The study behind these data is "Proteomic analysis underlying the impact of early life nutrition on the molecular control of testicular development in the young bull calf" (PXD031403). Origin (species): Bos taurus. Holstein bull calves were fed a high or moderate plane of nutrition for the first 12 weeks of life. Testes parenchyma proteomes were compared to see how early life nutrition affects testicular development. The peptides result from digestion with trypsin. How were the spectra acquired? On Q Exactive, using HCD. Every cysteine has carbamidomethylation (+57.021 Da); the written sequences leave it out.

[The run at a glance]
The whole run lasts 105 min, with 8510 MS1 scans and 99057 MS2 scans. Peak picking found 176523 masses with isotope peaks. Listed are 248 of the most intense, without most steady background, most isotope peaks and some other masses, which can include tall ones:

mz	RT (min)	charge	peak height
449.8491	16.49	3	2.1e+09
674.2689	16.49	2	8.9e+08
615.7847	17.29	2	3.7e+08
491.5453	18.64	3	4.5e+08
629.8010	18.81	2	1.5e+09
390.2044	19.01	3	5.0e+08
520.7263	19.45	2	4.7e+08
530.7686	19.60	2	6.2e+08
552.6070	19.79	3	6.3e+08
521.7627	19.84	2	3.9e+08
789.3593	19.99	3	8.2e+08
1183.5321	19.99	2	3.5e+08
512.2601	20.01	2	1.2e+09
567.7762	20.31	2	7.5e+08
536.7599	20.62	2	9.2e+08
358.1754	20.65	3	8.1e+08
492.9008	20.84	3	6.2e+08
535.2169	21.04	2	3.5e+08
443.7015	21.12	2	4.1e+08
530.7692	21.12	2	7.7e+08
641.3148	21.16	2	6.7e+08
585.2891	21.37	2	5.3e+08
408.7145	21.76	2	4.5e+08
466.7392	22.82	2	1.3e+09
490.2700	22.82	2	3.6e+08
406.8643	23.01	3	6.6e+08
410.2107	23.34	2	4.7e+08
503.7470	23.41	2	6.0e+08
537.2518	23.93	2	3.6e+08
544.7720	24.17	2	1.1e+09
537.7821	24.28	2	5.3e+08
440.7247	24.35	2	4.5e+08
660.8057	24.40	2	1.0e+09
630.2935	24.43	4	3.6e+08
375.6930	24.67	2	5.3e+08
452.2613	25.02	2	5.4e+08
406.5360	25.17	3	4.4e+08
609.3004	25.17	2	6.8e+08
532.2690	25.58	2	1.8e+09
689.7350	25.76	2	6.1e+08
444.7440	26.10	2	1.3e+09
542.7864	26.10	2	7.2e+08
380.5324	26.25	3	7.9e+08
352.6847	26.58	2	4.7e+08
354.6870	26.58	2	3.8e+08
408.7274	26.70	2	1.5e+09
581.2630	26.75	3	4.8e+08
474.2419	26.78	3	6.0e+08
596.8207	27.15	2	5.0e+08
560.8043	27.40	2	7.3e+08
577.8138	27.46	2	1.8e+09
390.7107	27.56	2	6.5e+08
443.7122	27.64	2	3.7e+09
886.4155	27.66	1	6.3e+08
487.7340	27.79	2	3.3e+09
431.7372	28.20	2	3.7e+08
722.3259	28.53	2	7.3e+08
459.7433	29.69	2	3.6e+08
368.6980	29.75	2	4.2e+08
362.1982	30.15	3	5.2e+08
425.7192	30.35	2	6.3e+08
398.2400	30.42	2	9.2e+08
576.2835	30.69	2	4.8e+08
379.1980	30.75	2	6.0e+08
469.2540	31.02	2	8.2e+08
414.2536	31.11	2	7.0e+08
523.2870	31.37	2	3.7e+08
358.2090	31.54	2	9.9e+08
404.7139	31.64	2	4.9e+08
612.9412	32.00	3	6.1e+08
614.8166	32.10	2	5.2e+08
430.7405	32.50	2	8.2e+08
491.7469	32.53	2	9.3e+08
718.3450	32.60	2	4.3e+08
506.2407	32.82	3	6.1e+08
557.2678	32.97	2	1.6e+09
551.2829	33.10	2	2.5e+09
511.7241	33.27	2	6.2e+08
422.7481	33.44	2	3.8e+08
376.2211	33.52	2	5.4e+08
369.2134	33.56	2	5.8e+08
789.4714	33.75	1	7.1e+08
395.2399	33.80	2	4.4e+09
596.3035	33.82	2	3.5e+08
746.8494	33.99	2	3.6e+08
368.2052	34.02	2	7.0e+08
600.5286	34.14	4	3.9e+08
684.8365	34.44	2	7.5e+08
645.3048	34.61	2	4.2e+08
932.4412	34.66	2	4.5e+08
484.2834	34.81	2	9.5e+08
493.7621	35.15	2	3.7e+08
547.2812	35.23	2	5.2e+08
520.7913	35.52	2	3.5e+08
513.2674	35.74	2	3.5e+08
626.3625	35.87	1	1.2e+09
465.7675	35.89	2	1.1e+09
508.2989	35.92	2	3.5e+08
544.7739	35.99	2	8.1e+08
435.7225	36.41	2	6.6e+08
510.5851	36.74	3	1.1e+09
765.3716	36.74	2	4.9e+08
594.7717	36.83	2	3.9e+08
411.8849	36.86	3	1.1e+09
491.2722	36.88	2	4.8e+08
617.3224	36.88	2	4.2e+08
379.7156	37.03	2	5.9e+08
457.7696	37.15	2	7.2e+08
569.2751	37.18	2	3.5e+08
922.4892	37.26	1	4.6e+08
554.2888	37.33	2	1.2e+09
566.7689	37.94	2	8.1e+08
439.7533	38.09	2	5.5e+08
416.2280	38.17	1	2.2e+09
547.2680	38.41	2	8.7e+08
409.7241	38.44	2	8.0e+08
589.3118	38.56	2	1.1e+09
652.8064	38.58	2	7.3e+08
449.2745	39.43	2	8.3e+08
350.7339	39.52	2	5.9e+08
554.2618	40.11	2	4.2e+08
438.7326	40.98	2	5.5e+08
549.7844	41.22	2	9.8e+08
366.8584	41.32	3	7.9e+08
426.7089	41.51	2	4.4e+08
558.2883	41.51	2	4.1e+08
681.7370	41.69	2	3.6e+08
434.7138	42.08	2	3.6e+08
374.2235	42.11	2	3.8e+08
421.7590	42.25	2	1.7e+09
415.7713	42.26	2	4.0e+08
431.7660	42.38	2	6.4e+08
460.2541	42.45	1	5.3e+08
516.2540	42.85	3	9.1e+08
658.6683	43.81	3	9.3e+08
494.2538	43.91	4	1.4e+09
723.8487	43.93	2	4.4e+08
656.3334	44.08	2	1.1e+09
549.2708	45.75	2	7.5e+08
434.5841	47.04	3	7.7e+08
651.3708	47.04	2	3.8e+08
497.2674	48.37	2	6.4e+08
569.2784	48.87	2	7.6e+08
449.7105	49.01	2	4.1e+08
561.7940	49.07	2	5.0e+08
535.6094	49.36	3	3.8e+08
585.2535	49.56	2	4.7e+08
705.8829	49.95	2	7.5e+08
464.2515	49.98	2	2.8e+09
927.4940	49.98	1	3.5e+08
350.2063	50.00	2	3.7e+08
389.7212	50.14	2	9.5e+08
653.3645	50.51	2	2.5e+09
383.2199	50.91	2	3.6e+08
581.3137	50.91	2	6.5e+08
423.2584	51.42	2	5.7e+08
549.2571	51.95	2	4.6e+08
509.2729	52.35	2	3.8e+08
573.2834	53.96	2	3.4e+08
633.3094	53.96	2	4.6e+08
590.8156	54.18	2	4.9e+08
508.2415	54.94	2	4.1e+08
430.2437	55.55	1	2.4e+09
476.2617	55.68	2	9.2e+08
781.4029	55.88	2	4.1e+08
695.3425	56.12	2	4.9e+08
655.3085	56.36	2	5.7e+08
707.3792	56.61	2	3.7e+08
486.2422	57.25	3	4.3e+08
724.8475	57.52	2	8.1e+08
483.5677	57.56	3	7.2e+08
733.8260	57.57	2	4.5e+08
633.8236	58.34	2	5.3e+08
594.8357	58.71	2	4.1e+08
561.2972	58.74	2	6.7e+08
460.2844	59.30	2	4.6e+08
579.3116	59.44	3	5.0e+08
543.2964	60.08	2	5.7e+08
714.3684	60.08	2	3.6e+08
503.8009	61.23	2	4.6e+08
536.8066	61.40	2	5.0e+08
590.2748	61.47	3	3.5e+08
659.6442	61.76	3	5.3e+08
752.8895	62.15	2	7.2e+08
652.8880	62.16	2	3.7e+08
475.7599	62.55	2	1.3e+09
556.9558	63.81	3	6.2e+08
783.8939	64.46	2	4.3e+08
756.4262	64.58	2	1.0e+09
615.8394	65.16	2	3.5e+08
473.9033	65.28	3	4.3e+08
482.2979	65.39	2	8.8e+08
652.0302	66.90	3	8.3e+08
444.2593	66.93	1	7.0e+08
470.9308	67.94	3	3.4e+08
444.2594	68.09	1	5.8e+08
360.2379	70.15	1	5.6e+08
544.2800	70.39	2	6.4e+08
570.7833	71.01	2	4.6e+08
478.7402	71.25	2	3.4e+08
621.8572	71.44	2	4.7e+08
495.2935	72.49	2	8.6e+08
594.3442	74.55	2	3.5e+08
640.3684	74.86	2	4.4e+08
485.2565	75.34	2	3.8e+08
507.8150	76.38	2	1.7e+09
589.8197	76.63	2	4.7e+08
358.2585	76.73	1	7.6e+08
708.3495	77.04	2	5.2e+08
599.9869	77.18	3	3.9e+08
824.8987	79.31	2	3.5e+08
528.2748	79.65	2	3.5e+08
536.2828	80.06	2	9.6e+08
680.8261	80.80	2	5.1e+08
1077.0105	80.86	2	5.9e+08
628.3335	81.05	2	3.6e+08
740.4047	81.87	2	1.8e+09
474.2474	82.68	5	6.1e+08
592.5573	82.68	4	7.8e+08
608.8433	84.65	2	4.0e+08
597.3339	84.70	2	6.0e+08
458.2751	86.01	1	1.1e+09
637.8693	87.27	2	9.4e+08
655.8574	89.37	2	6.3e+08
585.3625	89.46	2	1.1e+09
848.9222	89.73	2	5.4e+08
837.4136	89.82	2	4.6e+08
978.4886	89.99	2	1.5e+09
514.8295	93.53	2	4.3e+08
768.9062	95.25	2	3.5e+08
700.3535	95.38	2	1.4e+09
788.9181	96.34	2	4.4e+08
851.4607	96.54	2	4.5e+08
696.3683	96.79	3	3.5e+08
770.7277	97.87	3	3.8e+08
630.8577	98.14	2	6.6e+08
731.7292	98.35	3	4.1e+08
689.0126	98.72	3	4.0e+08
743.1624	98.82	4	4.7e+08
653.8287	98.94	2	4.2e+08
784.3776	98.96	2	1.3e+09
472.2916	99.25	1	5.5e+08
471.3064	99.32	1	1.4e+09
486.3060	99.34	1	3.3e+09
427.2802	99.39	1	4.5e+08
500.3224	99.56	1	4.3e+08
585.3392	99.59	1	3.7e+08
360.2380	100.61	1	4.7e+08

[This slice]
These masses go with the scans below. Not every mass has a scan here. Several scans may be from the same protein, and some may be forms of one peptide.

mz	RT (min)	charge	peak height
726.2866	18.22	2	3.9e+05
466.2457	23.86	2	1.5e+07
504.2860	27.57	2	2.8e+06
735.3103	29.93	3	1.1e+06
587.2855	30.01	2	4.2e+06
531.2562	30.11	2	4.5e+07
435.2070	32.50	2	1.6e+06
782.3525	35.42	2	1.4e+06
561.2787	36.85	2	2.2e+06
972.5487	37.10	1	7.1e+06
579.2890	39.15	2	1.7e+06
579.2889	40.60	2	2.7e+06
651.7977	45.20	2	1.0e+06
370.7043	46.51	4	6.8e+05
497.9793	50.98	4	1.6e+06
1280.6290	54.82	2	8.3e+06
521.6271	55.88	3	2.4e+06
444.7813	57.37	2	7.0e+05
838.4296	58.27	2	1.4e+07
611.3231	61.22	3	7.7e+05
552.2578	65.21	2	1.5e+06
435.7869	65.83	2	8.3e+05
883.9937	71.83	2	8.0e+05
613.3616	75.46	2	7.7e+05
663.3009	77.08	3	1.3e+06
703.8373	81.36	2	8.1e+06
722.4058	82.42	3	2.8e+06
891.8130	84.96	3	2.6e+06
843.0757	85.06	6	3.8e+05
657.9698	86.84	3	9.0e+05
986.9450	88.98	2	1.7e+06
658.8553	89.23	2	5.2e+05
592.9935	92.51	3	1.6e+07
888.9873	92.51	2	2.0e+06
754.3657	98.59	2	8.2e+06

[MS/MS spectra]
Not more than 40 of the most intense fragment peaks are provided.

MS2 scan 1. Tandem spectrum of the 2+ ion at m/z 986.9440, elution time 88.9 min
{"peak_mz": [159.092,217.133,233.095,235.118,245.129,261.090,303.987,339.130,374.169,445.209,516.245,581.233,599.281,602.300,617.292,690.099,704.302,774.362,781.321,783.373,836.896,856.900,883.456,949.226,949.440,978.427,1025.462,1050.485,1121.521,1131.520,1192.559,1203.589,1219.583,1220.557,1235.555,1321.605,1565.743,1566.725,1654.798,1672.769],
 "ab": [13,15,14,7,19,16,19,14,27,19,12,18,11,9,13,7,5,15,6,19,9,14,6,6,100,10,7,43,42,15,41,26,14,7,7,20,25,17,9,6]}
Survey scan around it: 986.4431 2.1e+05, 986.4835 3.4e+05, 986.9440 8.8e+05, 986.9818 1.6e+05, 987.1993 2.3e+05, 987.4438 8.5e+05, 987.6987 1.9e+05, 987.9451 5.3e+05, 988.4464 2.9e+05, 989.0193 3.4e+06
Proposed sequence: not identified

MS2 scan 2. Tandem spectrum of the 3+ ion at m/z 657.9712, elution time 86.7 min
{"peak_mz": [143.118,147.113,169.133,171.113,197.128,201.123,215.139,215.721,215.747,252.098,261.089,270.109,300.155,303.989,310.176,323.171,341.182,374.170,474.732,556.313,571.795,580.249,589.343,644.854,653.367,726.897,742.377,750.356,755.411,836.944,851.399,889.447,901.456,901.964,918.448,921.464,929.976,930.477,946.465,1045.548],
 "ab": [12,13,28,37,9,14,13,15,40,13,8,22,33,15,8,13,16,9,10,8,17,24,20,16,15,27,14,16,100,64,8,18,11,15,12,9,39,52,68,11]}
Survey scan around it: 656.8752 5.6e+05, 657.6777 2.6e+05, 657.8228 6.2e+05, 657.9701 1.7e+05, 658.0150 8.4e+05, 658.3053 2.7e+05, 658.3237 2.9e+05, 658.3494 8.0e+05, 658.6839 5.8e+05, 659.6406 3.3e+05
Proposed sequence: EMFPFEAATPTGISASCR, strong
Peak annotations:
* 580.249 = y5+
* 750.356 = y7+
* 474.732 = y9++
* 851.399 = y8+
* 261.089 = b2+
Likely co-fragmented peptide: DGPVGFADFVYK (2+), giving y1+ 147.113, b3+ 270.109, y2+ 310.176, y4+ 556.313, y6+ 742.377, y7+ 889.447, y8+ 946.465

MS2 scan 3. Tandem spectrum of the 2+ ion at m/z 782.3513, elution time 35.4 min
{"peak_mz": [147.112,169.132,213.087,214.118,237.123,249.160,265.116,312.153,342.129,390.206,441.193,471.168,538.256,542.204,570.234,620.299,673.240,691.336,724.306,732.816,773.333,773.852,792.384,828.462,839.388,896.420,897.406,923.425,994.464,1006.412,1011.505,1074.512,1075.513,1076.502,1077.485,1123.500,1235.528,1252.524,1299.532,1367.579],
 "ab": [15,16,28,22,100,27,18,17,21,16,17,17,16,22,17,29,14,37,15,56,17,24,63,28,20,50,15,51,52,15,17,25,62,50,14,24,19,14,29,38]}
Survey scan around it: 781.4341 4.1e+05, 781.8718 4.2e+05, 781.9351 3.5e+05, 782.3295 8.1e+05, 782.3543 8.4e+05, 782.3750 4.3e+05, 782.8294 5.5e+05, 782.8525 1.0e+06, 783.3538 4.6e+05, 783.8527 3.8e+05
Proposed sequence: VPDEEAMTATEGASR, very strong
Peak annotations:
* 792.384 = y8+
* 732.816 = y14++
* 994.464 = y10+
* 923.425 = y9+
* 1367.579 = y13+
* 691.336 = y7+
* 620.299 = y6+
* 213.087 = int(PD)
* 1123.500 = y11+
* 773.852 = precursor-NH3++
* 342.129 = int(PDE)
* 1235.528 = y12-NH3+
* 773.333 = precursor-H2O++
* 471.168 = int(PDEE)
* 441.193 = b4+
* 570.234 = b5+
* 312.153 = b3+
* 169.132 = a2+
* 390.206 = y4+
* 724.306 = y14-NH3++
* 1252.524 = y12+

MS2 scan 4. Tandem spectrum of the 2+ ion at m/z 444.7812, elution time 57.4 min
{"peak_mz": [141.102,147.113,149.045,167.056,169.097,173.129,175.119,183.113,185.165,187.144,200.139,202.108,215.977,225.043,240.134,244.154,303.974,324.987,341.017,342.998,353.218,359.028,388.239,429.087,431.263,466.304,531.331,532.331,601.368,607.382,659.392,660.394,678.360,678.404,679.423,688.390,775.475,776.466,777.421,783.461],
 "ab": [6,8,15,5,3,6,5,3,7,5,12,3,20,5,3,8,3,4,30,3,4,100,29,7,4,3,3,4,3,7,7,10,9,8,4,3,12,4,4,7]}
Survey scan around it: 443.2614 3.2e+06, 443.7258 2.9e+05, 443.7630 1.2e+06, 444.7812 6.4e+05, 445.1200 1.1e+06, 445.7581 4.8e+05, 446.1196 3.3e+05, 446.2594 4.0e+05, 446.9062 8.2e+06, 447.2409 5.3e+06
Proposed sequence: IPAAILYK, very strong
Peak annotations:
* 388.239 = y7++
* 775.475 = y7+
* 147.113 = y1+
* 607.382 = y5+
* 353.218 = b4+
* 466.304 = b5+

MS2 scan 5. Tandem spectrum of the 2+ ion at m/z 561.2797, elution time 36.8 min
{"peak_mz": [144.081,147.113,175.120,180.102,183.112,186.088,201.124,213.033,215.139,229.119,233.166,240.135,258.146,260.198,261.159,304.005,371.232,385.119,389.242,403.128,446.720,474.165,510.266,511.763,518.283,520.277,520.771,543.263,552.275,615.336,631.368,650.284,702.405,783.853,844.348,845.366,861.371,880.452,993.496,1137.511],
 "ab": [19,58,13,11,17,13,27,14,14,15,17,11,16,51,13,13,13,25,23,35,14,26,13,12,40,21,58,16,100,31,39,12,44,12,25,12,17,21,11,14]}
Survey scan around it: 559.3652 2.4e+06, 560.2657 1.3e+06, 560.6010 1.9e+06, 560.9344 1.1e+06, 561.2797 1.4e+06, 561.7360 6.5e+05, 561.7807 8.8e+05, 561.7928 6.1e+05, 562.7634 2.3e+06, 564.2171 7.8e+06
Proposed sequence: QGSM[+15.9949]ALEELK, very strong
Peak annotations:
* 552.275 = precursor-H2O++
* 147.113 = y1+
* 260.198 = y2+
* 702.405 = y6+
* 518.283 = y4+
* 631.368 = y5+
* 403.128 = b4-NH3+
* 474.165 = b5-NH3+
* 844.348 = b8-H2O+
* 389.242 = y3+
* 371.232 = y3-H2O+
* 186.088 = b2+
* 993.496 = y9+

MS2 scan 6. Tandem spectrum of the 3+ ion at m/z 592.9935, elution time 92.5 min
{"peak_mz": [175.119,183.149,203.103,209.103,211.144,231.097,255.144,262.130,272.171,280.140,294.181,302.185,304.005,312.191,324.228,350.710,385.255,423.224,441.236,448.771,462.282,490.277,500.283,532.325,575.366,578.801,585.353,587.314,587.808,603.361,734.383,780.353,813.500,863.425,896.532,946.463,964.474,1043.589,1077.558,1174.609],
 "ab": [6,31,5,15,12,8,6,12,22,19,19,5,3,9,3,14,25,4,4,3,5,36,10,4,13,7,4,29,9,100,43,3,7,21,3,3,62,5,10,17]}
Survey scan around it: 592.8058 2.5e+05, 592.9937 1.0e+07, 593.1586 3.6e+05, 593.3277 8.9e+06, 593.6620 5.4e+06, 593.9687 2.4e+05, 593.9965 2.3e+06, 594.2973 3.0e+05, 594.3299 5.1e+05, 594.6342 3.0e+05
Proposed sequence: HAAPILPITEFSDIPR, very strong
Peak annotations:
* 603.361 = b6+
* 964.474 = y8+
* 734.383 = y6+
* 490.277 = b5+
* 183.149 = int(PI-CO)
* 587.314 = y5+
* 385.255 = y3+
* 272.171 = y2+
* 863.425 = y7+
* 280.140 = b3+
* 294.181 = int(PIT-H2O)
* 1174.609 = y10+
* 209.103 = b2+
* 350.710 = b7++
* 575.366 = a6+
* 211.144 = int(PI)
* 262.130 = b3-H2O+
* 1077.558 = y9+
* 500.283 = y4+
* 587.808 = y10++
* 312.191 = int(PIT)
* 231.097 = int(TE)
* 813.500 = b8+
* 578.801 = y10-H2O++
* 255.144 = y2-NH3+
* 175.119 = y1+
* 302.185 = b6++
* 203.103 = int(TE-CO)
* 1043.589 = b10+
* 462.282 = a5+
* 585.353 = b6-H2O+
* 441.236 = int(PITE)
* 448.771 = b9-H2O++
* 946.463 = y8-H2O+
* 896.532 = b9-H2O+
* 324.228 = int(PIL)

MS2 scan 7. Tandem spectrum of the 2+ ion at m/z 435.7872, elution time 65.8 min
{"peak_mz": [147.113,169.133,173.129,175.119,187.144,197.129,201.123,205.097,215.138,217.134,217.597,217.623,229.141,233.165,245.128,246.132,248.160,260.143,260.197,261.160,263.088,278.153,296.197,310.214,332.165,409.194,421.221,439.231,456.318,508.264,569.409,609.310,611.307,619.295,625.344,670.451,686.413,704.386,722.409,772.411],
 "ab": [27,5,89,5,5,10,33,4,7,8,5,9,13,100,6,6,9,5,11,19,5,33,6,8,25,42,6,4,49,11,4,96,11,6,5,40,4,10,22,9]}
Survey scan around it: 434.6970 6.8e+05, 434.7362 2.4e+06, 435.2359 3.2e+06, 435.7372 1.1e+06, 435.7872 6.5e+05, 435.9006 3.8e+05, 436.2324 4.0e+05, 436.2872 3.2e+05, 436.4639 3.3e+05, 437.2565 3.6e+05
Proposed sequence: TVTIPVLK, very strong
Peak annotations:
* 173.129 = a2+
* 456.318 = y4+
* 670.451 = y6+
* 201.123 = b2+
* 147.113 = y1+
* 260.197 = y2+
* 310.214 = int(IPV)

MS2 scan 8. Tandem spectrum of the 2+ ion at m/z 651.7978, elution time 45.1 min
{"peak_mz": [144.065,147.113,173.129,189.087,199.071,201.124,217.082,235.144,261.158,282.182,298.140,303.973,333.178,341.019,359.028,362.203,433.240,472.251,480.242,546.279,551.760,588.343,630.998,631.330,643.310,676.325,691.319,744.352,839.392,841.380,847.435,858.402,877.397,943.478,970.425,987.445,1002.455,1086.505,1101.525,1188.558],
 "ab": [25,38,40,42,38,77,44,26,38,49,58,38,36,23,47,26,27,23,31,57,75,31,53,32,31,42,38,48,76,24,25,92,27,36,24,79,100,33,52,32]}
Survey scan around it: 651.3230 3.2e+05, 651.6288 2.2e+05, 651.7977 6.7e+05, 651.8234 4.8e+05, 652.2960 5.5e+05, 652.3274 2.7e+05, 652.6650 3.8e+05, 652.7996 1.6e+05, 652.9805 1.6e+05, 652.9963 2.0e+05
Proposed sequence: DTVENTYFGEK, very strong
Peak annotations:
* 858.402 = y7+
* 987.445 = y8+
* 298.140 = b3-H2O+
* 744.352 = y6+
* 217.082 = b2+
* 189.087 = a2+
* 199.071 = b2-H2O+
* 147.113 = y1+
* 333.178 = y3+
* 1086.505 = y9+
* 643.310 = y5+
* 480.242 = y4+
* 841.380 = y7-NH3+
* 970.425 = b8+
Likely co-fragmented peptide: ISVYYNEATGGK (2+), giving b2+ 201.124, y3+ 261.158, y4+ 362.203, y5+ 433.240, y7+ 676.325, y8+ 839.392, y9+ 1002.455, y10+ 1101.525, y11+ 1188.558

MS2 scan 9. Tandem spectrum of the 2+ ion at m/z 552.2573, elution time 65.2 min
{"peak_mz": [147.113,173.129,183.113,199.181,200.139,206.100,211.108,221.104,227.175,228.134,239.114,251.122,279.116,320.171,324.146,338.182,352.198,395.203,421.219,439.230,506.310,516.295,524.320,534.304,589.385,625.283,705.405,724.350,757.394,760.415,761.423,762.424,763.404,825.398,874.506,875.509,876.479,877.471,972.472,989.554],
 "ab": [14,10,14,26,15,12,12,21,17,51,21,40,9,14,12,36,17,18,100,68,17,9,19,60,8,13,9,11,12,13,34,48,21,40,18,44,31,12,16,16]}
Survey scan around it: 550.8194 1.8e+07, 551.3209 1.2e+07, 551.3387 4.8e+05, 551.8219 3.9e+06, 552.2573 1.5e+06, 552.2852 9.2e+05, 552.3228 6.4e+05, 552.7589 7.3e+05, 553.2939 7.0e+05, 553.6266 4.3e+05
Proposed sequence: MFTVDSFEK, strong
Peak annotations:
* 251.122 = a2+
* 825.398 = y7+
* 972.472 = y8+
* 147.113 = y1+
* 625.283 = y5+
* 724.350 = y6+
* 279.116 = b2+

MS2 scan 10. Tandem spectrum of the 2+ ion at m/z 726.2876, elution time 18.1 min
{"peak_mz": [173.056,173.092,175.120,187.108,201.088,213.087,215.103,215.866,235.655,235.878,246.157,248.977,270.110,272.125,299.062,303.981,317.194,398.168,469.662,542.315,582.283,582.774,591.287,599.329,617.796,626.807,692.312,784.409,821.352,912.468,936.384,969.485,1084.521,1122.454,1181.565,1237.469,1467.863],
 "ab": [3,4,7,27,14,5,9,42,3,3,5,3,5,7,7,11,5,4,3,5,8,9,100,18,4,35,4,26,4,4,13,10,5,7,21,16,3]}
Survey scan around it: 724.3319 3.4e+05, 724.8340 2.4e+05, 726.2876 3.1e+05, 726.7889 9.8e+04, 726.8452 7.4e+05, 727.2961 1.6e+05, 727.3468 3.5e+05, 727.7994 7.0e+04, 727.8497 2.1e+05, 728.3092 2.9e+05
Proposed sequence: DVDGEDEDTEEAK, strong
Peak annotations:
* 187.108 = a2+
* 1237.469 = y11+
* 936.384 = y8+
* 215.103 = b2+
* 1122.454 = y10+
* 821.352 = y7+
* 692.312 = y6+

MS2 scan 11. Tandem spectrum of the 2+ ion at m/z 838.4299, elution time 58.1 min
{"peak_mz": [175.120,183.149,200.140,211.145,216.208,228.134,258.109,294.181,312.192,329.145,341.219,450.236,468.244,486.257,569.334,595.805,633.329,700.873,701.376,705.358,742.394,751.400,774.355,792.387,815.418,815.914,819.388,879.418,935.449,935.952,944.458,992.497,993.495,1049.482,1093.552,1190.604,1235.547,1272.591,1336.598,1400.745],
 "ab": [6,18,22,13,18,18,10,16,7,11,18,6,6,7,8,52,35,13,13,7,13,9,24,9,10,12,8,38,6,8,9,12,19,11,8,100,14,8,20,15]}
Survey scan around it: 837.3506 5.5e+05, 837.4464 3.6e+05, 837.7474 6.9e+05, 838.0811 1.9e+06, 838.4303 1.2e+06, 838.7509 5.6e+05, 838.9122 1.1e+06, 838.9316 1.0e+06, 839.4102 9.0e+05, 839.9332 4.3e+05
Proposed sequence: SSTPLPTISSSVENTR, very strong
Peak annotations:
* 1190.604 = y11+
* 595.805 = y11++
* 879.418 = y8+
* 183.149 = int(PL-CO)
* 294.181 = int(TPL-H2O)
* 1400.745 = y13+
* 211.145 = int(PL)
* 742.394 = y14-H2O++
* 701.376 = y13++ isotope
* 700.873 = y13++
* 992.497 = y9+
* 258.109 = b3-H2O+
* 751.400 = y14++
* 792.387 = y7+
* 1093.552 = y10+
* 486.257 = b5+
* 312.192 = int(TPL)
* 705.358 = y6+
* 468.244 = b5-H2O+
* 175.120 = y1+
Likely co-fragmented peptide: NLLTGETEADPEM[+15.9949]IK (2+), giving b2+ 228.134, b3+ 341.219, y5+ 633.329, y7+ 819.388, y9+ 1049.482, y11+ 1235.547, y12+ 1336.598

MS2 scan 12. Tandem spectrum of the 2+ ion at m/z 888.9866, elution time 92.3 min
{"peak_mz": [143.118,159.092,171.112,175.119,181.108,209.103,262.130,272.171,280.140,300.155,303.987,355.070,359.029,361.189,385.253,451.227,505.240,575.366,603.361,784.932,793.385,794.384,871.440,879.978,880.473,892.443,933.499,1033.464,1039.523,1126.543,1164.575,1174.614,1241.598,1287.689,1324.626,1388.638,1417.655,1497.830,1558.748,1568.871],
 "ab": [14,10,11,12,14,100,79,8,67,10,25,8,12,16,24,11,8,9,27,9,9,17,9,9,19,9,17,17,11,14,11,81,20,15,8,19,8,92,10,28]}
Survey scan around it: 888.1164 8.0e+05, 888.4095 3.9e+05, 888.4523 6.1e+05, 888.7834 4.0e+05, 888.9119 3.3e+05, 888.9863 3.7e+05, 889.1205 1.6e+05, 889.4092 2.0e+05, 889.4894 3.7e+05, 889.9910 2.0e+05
The same neutral mass as scan 6, in a different charge state and at about the same time. Recurring here: scan 6's b2+, b3+, b6+, y1+, y2+, y3+ and y10+.
Proposed sequence: HAAPILPITEFSDIPR, strong
Peak annotations:
* 209.103 = b2+
* 1497.830 = y13+
* 1174.614 = y10+
* 262.130 = b3-H2O+
* 280.140 = b3+
* 1568.871 = y14+
* 603.361 = b6+
* 385.253 = y3+
* 880.473 = precursor-NH3++
* 1287.689 = y11+
* 181.108 = a2+
* 175.119 = y1+
* 879.978 = precursor-H2O++
* 784.932 = y14++
* 575.366 = a6+
* 272.171 = y2+

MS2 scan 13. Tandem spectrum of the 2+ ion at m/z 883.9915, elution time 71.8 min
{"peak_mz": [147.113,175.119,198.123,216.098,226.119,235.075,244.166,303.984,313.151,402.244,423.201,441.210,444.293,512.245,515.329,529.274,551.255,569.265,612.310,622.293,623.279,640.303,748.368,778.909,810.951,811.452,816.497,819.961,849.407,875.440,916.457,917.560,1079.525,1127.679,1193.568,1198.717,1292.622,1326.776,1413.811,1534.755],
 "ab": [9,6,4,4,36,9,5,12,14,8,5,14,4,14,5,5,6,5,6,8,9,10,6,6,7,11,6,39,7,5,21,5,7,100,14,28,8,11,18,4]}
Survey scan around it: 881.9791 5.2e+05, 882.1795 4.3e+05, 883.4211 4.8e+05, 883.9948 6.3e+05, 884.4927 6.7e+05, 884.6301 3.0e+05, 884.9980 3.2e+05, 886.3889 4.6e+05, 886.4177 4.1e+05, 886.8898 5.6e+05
Proposed sequence: GAPQSQAPLTTTVINIR, very strong
Peak annotations:
* 1127.679 = y10+
* 819.961 = y15++
* 226.119 = b3+
* 1198.717 = y11+
* 1413.811 = y13+
* 512.245 = int(PQSQA)
* 313.151 = int(PQS)
* 441.210 = b5+
* 811.452 = y15-NH3++
* 1326.776 = y12+
* 640.303 = b7+
* 623.279 = b7-NH3+
* 622.293 = b7-H2O+
* 402.244 = y3+
* 810.951 = y15-H2O++
* 612.310 = a7+
* 175.119 = y1+
* 816.497 = y7+
* 551.255 = b6-H2O+
* 515.329 = y4+
* 569.265 = b6+
* 423.201 = b5-H2O+
* 198.123 = a3+
* 216.098 = int(QS)

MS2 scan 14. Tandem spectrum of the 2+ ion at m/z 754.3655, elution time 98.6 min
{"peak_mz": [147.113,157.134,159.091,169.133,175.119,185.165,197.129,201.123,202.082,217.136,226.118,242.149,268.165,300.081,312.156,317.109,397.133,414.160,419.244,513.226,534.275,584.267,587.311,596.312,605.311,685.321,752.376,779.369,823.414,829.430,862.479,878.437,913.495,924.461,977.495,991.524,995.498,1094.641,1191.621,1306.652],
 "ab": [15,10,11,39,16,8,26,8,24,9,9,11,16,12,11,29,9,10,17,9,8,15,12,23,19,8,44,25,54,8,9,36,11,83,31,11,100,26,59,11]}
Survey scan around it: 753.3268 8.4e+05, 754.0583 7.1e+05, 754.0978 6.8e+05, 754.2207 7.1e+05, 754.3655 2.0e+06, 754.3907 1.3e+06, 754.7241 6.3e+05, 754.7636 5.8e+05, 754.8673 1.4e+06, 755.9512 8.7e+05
Proposed sequence: SNDPVATAFADMLR, very strong
Peak annotations:
* 995.498 = y9+
* 924.461 = y8+
* 1191.621 = y11+
* 823.414 = y7+
* 752.376 = y6+
* 169.133 = int(PV-CO)
* 977.495 = y9-H2O+
* 317.109 = b3+
* 197.129 = int(PV)
* 202.082 = b2+
* 596.312 = y11++
* 605.311 = y5+
* 419.244 = y3+
* 175.119 = y1+
* 268.165 = int(PVA)
* 584.267 = b6+
* 300.081 = b3-NH3+
* 587.311 = y11-H2O++
* 312.156 = int(DPV)
* 1306.652 = y12+
* 414.160 = b4+
* 513.226 = b5+
* 397.133 = b4-NH3+
* 534.275 = y4+
* 685.321 = b7+

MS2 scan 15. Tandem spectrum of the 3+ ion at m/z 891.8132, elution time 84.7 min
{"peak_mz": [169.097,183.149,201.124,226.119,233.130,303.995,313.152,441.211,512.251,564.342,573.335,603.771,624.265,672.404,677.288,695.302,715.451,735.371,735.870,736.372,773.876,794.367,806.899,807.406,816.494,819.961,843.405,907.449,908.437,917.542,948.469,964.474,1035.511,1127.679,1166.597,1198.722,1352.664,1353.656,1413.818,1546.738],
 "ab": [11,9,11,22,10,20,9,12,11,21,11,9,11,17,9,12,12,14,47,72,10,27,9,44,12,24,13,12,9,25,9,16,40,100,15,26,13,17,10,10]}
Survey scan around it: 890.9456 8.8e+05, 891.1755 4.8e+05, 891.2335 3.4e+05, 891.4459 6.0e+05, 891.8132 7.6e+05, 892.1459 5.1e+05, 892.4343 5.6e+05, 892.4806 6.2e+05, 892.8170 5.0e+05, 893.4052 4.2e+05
Relative to scan 13, this peptide measures about 906.45 Da heavier. Shared peaks include scan 13's y7+, y10+, y11+, y13+ and y15++. Moved by the same mass: that scan's b7+ to 1546.738 (b15+ here).
Proposed sequence: EEHEVAVLGAPQSQAPLTTTVINIR, very strong
Peak annotations:
* 1127.679 = y10+
* 1035.511 = b10+
* 794.367 = b7+
* 1198.722 = y11+
* 917.542 = y8+
* 819.961 = y15++
* 226.119 = int(PQ)
* 564.342 = y10++
* 964.474 = b9+
* 907.449 = b8+
* 715.451 = y6+
* 816.494 = y7+
* 695.302 = b6+
* 441.211 = int(PQSQ)
* 169.097 = int(AP)
* 512.251 = int(PQSQA)
* 201.124 = int(TV)
* 624.265 = b5+
* 1413.818 = y13+
* 773.876 = b15++
* 1546.738 = b15+
* 677.288 = b6-H2O+
* 313.152 = int(PQS)

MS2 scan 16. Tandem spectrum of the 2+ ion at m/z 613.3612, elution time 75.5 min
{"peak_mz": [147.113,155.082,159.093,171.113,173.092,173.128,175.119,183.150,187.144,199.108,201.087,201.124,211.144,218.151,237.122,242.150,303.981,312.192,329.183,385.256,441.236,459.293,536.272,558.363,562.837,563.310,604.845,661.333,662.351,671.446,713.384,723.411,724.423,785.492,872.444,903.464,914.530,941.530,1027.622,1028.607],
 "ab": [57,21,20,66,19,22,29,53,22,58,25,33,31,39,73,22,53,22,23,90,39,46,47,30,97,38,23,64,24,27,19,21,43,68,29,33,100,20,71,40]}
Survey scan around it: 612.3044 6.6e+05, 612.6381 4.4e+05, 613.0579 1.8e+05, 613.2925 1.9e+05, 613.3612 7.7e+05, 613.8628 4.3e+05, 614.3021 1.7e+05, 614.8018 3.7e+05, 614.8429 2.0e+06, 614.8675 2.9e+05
Proposed sequence: TPLENLVLQAK, very strong
Peak annotations:
* 914.530 = y8+
* 562.837 = y10++
* 1027.622 = y9+
* 785.492 = y7+
* 171.113 = a2+
* 199.108 = b2+
* 147.113 = y1+
* 183.150 = int(PL-CO)
* 459.293 = y4+
* 441.236 = b4+
* 218.151 = y2+
* 201.124 = y2-NH3+
* 211.144 = int(PL)
* 558.363 = y5+
* 671.446 = y6+
* 329.183 = y3-NH3+
* 604.845 = precursor-NH3++
* 312.192 = b3+
* 242.150 = int(LQ)

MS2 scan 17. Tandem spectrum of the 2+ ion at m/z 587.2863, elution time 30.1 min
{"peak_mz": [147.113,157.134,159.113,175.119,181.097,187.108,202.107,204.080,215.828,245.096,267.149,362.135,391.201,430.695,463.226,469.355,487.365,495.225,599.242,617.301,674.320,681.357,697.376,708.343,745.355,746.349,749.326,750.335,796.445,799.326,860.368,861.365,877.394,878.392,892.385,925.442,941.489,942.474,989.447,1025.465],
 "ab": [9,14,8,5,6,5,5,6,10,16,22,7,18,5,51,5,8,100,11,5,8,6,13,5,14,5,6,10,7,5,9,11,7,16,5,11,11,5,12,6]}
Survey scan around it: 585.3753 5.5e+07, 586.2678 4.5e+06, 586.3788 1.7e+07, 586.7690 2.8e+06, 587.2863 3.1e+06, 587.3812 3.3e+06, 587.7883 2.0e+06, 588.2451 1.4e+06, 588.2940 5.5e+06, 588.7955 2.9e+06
Proposed sequence: ALPM[+15.9949]AGPEPM[+15.9949]K, very strong
Peak annotations:
* 495.225 = y9++
* 463.226 = y9-CH4SO++
* 391.201 = y3+
* 157.134 = a2+
* 745.355 = y7+
* 989.447 = y9+
* 925.442 = y9-CH4SO+
* 147.113 = y1+
* 674.320 = y6+
* 681.357 = y7-CH4SO+
* 892.385 = y8+
* 617.301 = y5+

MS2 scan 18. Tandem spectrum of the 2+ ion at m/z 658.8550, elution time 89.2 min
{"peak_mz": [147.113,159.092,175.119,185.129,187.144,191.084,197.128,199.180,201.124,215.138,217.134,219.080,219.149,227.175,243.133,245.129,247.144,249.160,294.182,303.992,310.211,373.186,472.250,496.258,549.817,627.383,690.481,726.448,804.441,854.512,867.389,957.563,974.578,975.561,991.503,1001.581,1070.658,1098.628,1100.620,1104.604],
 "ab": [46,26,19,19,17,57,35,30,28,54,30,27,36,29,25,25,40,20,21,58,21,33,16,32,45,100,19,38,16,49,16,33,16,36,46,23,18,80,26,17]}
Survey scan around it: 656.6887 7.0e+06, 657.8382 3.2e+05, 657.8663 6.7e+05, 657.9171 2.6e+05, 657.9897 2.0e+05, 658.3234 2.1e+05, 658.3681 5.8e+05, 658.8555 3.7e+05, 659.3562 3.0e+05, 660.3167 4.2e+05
Proposed sequence: M[+15.9949]APFQVPEILR, very strong
Peak annotations:
* 627.383 = y5+
* 1098.628 = y9+
* 191.084 = a2+
* 854.512 = y7+
* 549.817 = y9++
* 726.448 = y6+
* 373.186 = int(PFQ)
* 219.080 = b2+
* 1001.581 = y8+
* 175.119 = y1+

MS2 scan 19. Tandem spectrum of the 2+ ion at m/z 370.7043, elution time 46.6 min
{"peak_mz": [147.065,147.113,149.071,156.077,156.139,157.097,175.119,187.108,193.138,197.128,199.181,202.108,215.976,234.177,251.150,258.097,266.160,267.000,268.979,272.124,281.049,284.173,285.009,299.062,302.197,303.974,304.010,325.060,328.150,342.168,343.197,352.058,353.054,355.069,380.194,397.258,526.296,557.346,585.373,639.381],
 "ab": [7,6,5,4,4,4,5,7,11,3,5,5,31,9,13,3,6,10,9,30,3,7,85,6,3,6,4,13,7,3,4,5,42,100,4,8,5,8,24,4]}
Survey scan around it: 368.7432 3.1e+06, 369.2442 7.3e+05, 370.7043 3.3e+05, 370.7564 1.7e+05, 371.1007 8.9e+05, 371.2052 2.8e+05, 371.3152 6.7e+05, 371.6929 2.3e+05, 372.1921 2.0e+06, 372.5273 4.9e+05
Proposed sequence: not identified

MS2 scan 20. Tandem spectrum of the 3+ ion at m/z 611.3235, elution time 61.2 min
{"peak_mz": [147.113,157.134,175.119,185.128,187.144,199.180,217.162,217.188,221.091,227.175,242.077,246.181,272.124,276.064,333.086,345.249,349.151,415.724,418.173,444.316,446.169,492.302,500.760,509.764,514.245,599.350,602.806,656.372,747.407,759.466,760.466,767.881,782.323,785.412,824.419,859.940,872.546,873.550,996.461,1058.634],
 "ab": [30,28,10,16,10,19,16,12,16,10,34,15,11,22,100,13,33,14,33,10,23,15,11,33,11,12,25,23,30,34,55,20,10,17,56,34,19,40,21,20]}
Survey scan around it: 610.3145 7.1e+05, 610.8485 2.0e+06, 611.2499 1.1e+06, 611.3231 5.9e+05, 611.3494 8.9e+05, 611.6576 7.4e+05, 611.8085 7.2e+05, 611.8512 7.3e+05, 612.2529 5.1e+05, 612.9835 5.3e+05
Proposed sequence: LAIYRAETEEGPDVLR, strong
Peak annotations:
* 824.419 = y14++
* 859.940 = y15++
* 157.134 = a2+
* 656.372 = y6+
* 767.881 = y13++
* 785.412 = y7+
* 185.128 = b2+
* 599.350 = y5+
* 175.119 = y1+
Likely co-fragmented peptide: YGQISEVVVVK (2+), giving y1+ 147.113, b2+ 221.091, y2+ 246.181, y3+ 345.249, b3+ 349.151, y4+ 444.316, y8+ 872.546

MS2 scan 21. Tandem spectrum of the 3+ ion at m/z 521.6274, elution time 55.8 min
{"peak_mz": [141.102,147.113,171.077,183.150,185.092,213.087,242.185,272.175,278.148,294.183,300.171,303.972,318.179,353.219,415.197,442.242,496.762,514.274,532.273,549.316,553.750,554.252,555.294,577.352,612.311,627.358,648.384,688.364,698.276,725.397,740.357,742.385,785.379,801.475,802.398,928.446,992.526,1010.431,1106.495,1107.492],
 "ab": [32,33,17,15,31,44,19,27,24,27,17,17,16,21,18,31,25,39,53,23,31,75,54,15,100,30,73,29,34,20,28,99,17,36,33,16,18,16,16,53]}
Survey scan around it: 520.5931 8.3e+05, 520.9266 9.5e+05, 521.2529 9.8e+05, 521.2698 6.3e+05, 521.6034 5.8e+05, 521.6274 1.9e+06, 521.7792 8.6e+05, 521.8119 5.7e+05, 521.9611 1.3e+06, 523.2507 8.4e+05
Proposed sequence: VGHAVLAINGVDVNGK, strong
Peak annotations:
* 648.384 = b7+
* 532.273 = y5+
* 802.398 = y8+
* 147.113 = y1+
* 688.364 = y7+
* 785.379 = y8-NH3+
* 318.179 = y3+
* 577.352 = b6+
Likely co-fragmented peptide: IWDIGGQPR (2+), giving y2+ 272.175, b2+ 300.171, b3+ 415.197, y5+ 514.274, y6+ 627.358, y7+ 742.385

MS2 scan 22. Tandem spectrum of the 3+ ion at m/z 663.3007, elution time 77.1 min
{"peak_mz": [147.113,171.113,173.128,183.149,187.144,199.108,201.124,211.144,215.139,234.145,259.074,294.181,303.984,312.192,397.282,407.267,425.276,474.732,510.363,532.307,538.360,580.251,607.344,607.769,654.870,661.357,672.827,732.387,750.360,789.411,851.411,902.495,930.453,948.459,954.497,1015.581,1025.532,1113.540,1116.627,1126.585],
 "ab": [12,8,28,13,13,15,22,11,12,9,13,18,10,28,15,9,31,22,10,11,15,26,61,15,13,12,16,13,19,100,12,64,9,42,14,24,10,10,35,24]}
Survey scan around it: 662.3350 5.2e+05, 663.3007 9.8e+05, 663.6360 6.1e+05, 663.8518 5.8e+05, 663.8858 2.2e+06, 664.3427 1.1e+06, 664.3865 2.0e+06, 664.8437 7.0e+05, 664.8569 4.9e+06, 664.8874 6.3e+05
Against scan 2, this peptide measures about 15.99 Da heavier. Recurring here: that scan's y5+, y7+, y8+ and y9++.
Proposed sequence: EM[+15.9949]FPFEAATPTGISASCR, weak
Peak annotations:
* 948.459 = y9+
* 580.251 = y5+
* 474.732 = y9++
* 750.360 = y7+
* 259.074 = b2-H2O+
* 851.411 = y8+
* 930.453 = y9-H2O+

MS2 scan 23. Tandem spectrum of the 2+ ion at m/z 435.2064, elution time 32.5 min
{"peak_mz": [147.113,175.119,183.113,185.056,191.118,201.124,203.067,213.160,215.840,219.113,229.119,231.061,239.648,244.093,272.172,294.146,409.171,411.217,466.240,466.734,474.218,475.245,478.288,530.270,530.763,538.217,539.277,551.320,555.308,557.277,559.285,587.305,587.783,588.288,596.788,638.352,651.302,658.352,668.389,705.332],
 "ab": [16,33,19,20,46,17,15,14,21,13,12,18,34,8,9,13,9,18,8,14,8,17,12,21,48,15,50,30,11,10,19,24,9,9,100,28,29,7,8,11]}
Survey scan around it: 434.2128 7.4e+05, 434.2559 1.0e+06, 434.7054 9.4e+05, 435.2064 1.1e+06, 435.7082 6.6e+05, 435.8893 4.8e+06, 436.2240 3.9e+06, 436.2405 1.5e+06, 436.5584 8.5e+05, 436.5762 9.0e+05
Proposed sequence: AFLEDM[+15.9949]K, very strong
Peak annotations:
* 191.118 = a2+
* 651.302 = y5+
* 587.305 = y5-CH4SO+
* 147.113 = y1+
* 538.217 = y4+
* 294.146 = y2+
* 219.113 = b2+
* 409.171 = y3+
* 474.218 = y4-CH4SO+

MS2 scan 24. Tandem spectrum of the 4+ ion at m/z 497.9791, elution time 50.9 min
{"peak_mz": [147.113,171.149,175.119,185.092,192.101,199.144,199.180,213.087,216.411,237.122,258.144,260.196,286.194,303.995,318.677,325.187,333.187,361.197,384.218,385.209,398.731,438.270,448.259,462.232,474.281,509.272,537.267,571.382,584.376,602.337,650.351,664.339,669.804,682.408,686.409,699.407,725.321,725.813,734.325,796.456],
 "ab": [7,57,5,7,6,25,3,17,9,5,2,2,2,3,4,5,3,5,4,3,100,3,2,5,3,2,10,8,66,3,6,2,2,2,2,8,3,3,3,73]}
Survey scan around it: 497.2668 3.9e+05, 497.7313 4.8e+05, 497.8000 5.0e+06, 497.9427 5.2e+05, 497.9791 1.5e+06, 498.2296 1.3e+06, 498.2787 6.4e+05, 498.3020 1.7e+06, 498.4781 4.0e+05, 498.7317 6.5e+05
Proposed sequence: no confident match

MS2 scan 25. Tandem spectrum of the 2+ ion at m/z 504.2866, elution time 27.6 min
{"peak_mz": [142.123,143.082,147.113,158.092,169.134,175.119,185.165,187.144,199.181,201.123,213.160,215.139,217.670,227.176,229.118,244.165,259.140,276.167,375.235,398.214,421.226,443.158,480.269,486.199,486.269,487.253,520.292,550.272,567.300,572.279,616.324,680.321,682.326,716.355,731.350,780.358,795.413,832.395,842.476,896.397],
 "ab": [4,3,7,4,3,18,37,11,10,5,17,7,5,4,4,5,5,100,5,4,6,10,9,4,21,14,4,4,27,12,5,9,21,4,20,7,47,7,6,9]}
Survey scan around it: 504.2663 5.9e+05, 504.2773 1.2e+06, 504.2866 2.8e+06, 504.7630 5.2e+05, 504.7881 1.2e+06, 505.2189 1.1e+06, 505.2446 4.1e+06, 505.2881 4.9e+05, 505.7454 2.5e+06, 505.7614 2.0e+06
Proposed sequence: VILDSPAHR, very strong
Peak annotations:
* 795.413 = y7+
* 185.165 = a2+
* 567.300 = y5+
* 682.326 = y6+
* 175.119 = y1+
* 213.160 = b2+
* 480.269 = y4+
* 398.214 = y7++
* 158.092 = y1-NH3+
* 550.272 = y5-NH3+
Likely co-fragmented peptide: LTDCVVM[+15.9949]R (2+), giving b2+ 215.139, y3+ 421.226, y4+ 520.292, y5+ 680.321, y7+ 896.397

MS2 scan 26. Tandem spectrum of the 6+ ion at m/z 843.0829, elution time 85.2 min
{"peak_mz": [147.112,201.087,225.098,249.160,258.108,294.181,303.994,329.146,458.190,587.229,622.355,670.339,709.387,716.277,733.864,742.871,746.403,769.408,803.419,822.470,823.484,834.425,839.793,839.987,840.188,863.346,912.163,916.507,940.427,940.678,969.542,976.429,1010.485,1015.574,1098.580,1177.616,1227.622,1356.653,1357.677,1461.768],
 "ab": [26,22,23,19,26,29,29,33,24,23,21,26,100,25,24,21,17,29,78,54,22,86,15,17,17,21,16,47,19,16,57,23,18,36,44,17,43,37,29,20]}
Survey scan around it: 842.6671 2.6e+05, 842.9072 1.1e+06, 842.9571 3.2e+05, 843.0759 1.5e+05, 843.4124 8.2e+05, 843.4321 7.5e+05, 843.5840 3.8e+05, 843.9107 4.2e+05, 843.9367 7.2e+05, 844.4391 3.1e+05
Proposed sequence: no reliable match
Some peaks fit a peptide that may have been co-isolated: AEQEEEFISNTLFK (2+), giving y1+ 147.112, b2+ 201.087, y2+ 294.181, b3+ 329.146, b4+ 458.190, b5+ 587.229, y5+ 622.355, y6+ 709.387, b6+ 716.277, y7+ 822.470, b7+ 863.346, y8+ 969.542, b8+ 976.429, y9+ 1098.580, y10+ 1227.622

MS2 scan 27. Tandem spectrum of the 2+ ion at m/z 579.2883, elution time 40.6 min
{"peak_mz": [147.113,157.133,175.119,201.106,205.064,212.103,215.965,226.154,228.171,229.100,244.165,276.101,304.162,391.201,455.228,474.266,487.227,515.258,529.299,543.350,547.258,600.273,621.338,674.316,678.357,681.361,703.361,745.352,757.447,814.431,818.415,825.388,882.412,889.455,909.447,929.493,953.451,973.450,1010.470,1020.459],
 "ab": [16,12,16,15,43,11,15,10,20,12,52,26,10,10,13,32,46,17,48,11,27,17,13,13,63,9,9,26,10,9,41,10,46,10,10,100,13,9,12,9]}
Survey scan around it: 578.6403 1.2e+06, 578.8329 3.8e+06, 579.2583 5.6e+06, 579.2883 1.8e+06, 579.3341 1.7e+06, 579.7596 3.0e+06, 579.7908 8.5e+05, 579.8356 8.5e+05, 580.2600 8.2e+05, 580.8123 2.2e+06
Relative to scan 17, this peptide measures about 16.00 Da lighter. The peaks in common include scan 17's y1+, y3+, y6+ and y7+. Moved by the same mass, divided by the ion's charge: that scan's y9+ to 973.450, y9++ to 487.227.
Proposed sequence: ALPMAGPEPM[+15.9949]K, strong; else ALPMAGPEM[+15.9949]PK, very weak
Peak annotations, taking the likeliest candidate:
* 487.227 = y9++
* 745.352 = y7+
* 600.273 = y5-NH3+
* 147.113 = y1+
* 455.228 = y9-CH4SO++
* 674.316 = y6+
* 157.133 = a2+
* 391.201 = y3+
* 909.447 = y9-CH4SO+
* 973.450 = y9+
* 681.361 = y7-CH4SO+
Likely co-fragmented peptide: M[+15.9949]GAGM[+15.9949]GFGLER (2+), giving y1+ 175.119, b2+ 205.064, b3+ 276.101, y2+ 304.162, y4+ 474.266, y5+ 621.338, y6+ 678.357, y7+ 825.388, y8+ 882.412, y9+ 953.451, y10+ 1010.470

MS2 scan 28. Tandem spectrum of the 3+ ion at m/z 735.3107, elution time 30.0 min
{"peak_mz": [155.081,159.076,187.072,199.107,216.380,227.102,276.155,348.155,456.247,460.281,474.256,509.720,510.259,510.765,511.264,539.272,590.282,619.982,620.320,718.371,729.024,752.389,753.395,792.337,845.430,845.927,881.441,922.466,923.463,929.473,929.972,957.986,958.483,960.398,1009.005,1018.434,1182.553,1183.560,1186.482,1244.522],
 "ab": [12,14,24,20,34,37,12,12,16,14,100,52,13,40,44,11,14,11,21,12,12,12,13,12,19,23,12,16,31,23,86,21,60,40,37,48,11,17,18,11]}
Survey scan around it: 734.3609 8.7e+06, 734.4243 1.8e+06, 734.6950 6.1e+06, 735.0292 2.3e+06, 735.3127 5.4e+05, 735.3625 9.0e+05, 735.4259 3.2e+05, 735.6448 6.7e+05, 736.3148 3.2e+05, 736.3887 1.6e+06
Proposed sequence: unassigned

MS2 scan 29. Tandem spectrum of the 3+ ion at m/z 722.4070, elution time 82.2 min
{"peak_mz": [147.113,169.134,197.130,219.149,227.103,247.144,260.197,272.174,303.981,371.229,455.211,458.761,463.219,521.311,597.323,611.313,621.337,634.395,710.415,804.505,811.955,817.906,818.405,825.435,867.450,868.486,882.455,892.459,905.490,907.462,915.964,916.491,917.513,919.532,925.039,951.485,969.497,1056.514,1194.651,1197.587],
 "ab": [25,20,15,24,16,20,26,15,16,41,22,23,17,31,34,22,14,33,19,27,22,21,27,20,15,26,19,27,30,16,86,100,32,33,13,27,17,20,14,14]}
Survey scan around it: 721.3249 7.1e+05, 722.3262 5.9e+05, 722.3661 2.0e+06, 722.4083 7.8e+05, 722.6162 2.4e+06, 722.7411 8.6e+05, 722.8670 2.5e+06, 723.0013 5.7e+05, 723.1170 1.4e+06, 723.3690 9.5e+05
Proposed sequence: TSQLLLTGAHGAVPPAYEVLK, strong
Peak annotations:
* 260.197 = y2+
* 868.486 = y17++
* 147.113 = y1+
* 458.761 = y8++
* 811.955 = y16++
* 925.039 = y18++

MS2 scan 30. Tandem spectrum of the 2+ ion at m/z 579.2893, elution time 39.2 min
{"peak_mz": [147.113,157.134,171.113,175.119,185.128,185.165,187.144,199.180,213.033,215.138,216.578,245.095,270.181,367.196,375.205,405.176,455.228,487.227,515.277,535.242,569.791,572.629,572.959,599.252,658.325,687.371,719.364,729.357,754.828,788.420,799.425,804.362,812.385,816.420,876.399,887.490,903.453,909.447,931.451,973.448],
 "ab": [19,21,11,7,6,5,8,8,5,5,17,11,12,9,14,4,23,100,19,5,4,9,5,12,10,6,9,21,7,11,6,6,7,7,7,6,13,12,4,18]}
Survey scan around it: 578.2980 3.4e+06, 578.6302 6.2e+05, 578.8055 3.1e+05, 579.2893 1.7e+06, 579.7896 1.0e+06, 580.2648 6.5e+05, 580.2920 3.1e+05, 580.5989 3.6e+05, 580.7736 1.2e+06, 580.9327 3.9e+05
Same precursor as scan 27. A modification may sit on another residue here, which would move the fragments between the two sites. Recurring here: scan 27's y1+, y9+ and y9++.
Proposed sequence: ALPM[+15.9949]AGPEPMK, very strong
Peak annotations:
* 487.227 = y9++
* 455.228 = y9-CH4SO++
* 157.134 = a2+
* 729.357 = y7+
* 147.113 = y1+
* 973.448 = y9+
* 375.205 = y3+
* 909.447 = y9-CH4SO+
* 599.252 = int(PM[+15.9949]AGPE)
* 245.095 = int(PM[+15.9949])
* 658.325 = y6+
* 876.399 = y8+
* 816.420 = b9-CH4SO+
* 185.128 = b2+

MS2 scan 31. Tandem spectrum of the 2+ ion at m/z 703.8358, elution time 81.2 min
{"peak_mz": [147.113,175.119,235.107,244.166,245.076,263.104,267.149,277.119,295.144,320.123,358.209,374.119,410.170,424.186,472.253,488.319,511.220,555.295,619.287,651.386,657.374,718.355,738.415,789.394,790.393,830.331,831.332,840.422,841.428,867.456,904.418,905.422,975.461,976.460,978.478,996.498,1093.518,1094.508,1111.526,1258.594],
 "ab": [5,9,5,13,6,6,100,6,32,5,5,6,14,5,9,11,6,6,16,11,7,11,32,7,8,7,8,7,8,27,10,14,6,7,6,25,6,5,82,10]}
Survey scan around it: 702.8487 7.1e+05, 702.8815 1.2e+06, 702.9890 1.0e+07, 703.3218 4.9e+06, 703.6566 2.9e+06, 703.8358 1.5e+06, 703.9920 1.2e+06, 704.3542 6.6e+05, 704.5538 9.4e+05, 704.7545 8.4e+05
Proposed sequence: unknown
Some peaks fit a peptide that may have been co-isolated: FFDEESYSLLR (2+), giving y1+ 175.119, b2+ 295.144, b3+ 410.170, y4+ 488.319, y5+ 651.386, y6+ 738.415, y7+ 867.456, y8+ 996.498, y9+ 1111.526, y10+ 1258.594

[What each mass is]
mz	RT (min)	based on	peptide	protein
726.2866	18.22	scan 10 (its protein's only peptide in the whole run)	DVDGEDEDTEEAK	AQR (rests on one peptide)
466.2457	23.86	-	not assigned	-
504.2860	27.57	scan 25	VILDSPAHR	HTRA2
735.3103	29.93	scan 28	not assigned	-
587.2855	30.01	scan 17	ALPM[+15.9949]AGPEPM[+15.9949]K	CD74
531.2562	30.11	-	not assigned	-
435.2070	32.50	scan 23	AFLEDM[+15.9949]K	THUMPD1
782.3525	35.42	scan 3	VPDEEAMTATEGASR	SPN
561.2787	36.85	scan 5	QGSM[+15.9949]ALEELK	SPN
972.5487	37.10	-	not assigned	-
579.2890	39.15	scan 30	ALPM[+15.9949]AGPEPMK	CD74
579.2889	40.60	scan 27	ALPMAGPEPM[+15.9949]K	CD74
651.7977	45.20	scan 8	DTVENTYFGEK	TMPO
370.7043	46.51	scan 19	not assigned	-
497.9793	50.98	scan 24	not assigned	-
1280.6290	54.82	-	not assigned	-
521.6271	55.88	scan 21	VGHAVLAINGVDVNGK	TRAPPC4
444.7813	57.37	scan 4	IPAAILYK	TRMT5
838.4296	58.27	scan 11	SSTPLPTISSSVENTR	TMPO
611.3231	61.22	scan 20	LAIYRAETEEGPDVLR	SEC23A
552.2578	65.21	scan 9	MFTVDSFEK	TRMT5
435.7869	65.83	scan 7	TVTIPVLK	TRMT5
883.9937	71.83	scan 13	GAPQSQAPLTTTVINIR	Uncharacterized protein (G5E5L8)
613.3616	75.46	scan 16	TPLENLVLQAK	DHX30
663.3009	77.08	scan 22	EM[+15.9949]FPFEAATPTGISASCR (uncertain)	TMPO, if the peptide is right
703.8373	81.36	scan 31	not assigned	-
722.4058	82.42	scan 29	TSQLLLTGAHGAVPPAYEVLK	Uncharacterized protein (G5E5L8)
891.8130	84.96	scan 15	EEHEVAVLGAPQSQAPLTTTVINIR	Uncharacterized protein (G5E5L8)
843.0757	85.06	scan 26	not assigned	-
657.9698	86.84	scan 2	EMFPFEAATPTGISASCR	TMPO
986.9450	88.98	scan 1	not assigned	-
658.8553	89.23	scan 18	M[+15.9949]APFQVPEILR	DHX30
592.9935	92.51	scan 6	HAAPILPITEFSDIPR	TMPO
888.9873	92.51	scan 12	HAAPILPITEFSDIPR	TMPO
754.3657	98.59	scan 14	SNDPVATAFADMLR	TMOD3

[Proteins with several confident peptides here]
- Scans 2, 6, 8, 11 and 12: 4 peptides of Thymopoietin (TMPO, F1MCA8). These scans cover residues 158-173, 320-330, 502-517 and 545-562 of its 652 residues. Scan 22 may belong here too.
- Scans 3 and 5: 2 peptides of SPN protein (SPN, F6RKW3). These scans cover residues 391-405 and 435-444 of its 482 residues.
- Scans 4, 7 and 9: 3 peptides of tRNA (guanine(37)-N(1))-methyltransferase (TRMT5, Q3MHN8). These scans cover residues 91-98, 143-151 and 467-474 of its 497 residues.
- Scans 13, 15 and 29: 3 peptides of Uncharacterized protein (LOC282255, G5E5L8). These scans cover residues 4-49 of its 146 residues.
- Scans 16 and 18: 2 peptides of ATP-dependent RNA helicase DHX30 (DHX30, Q2NKY8). These scans cover residues 829-850 of its 1220 residues.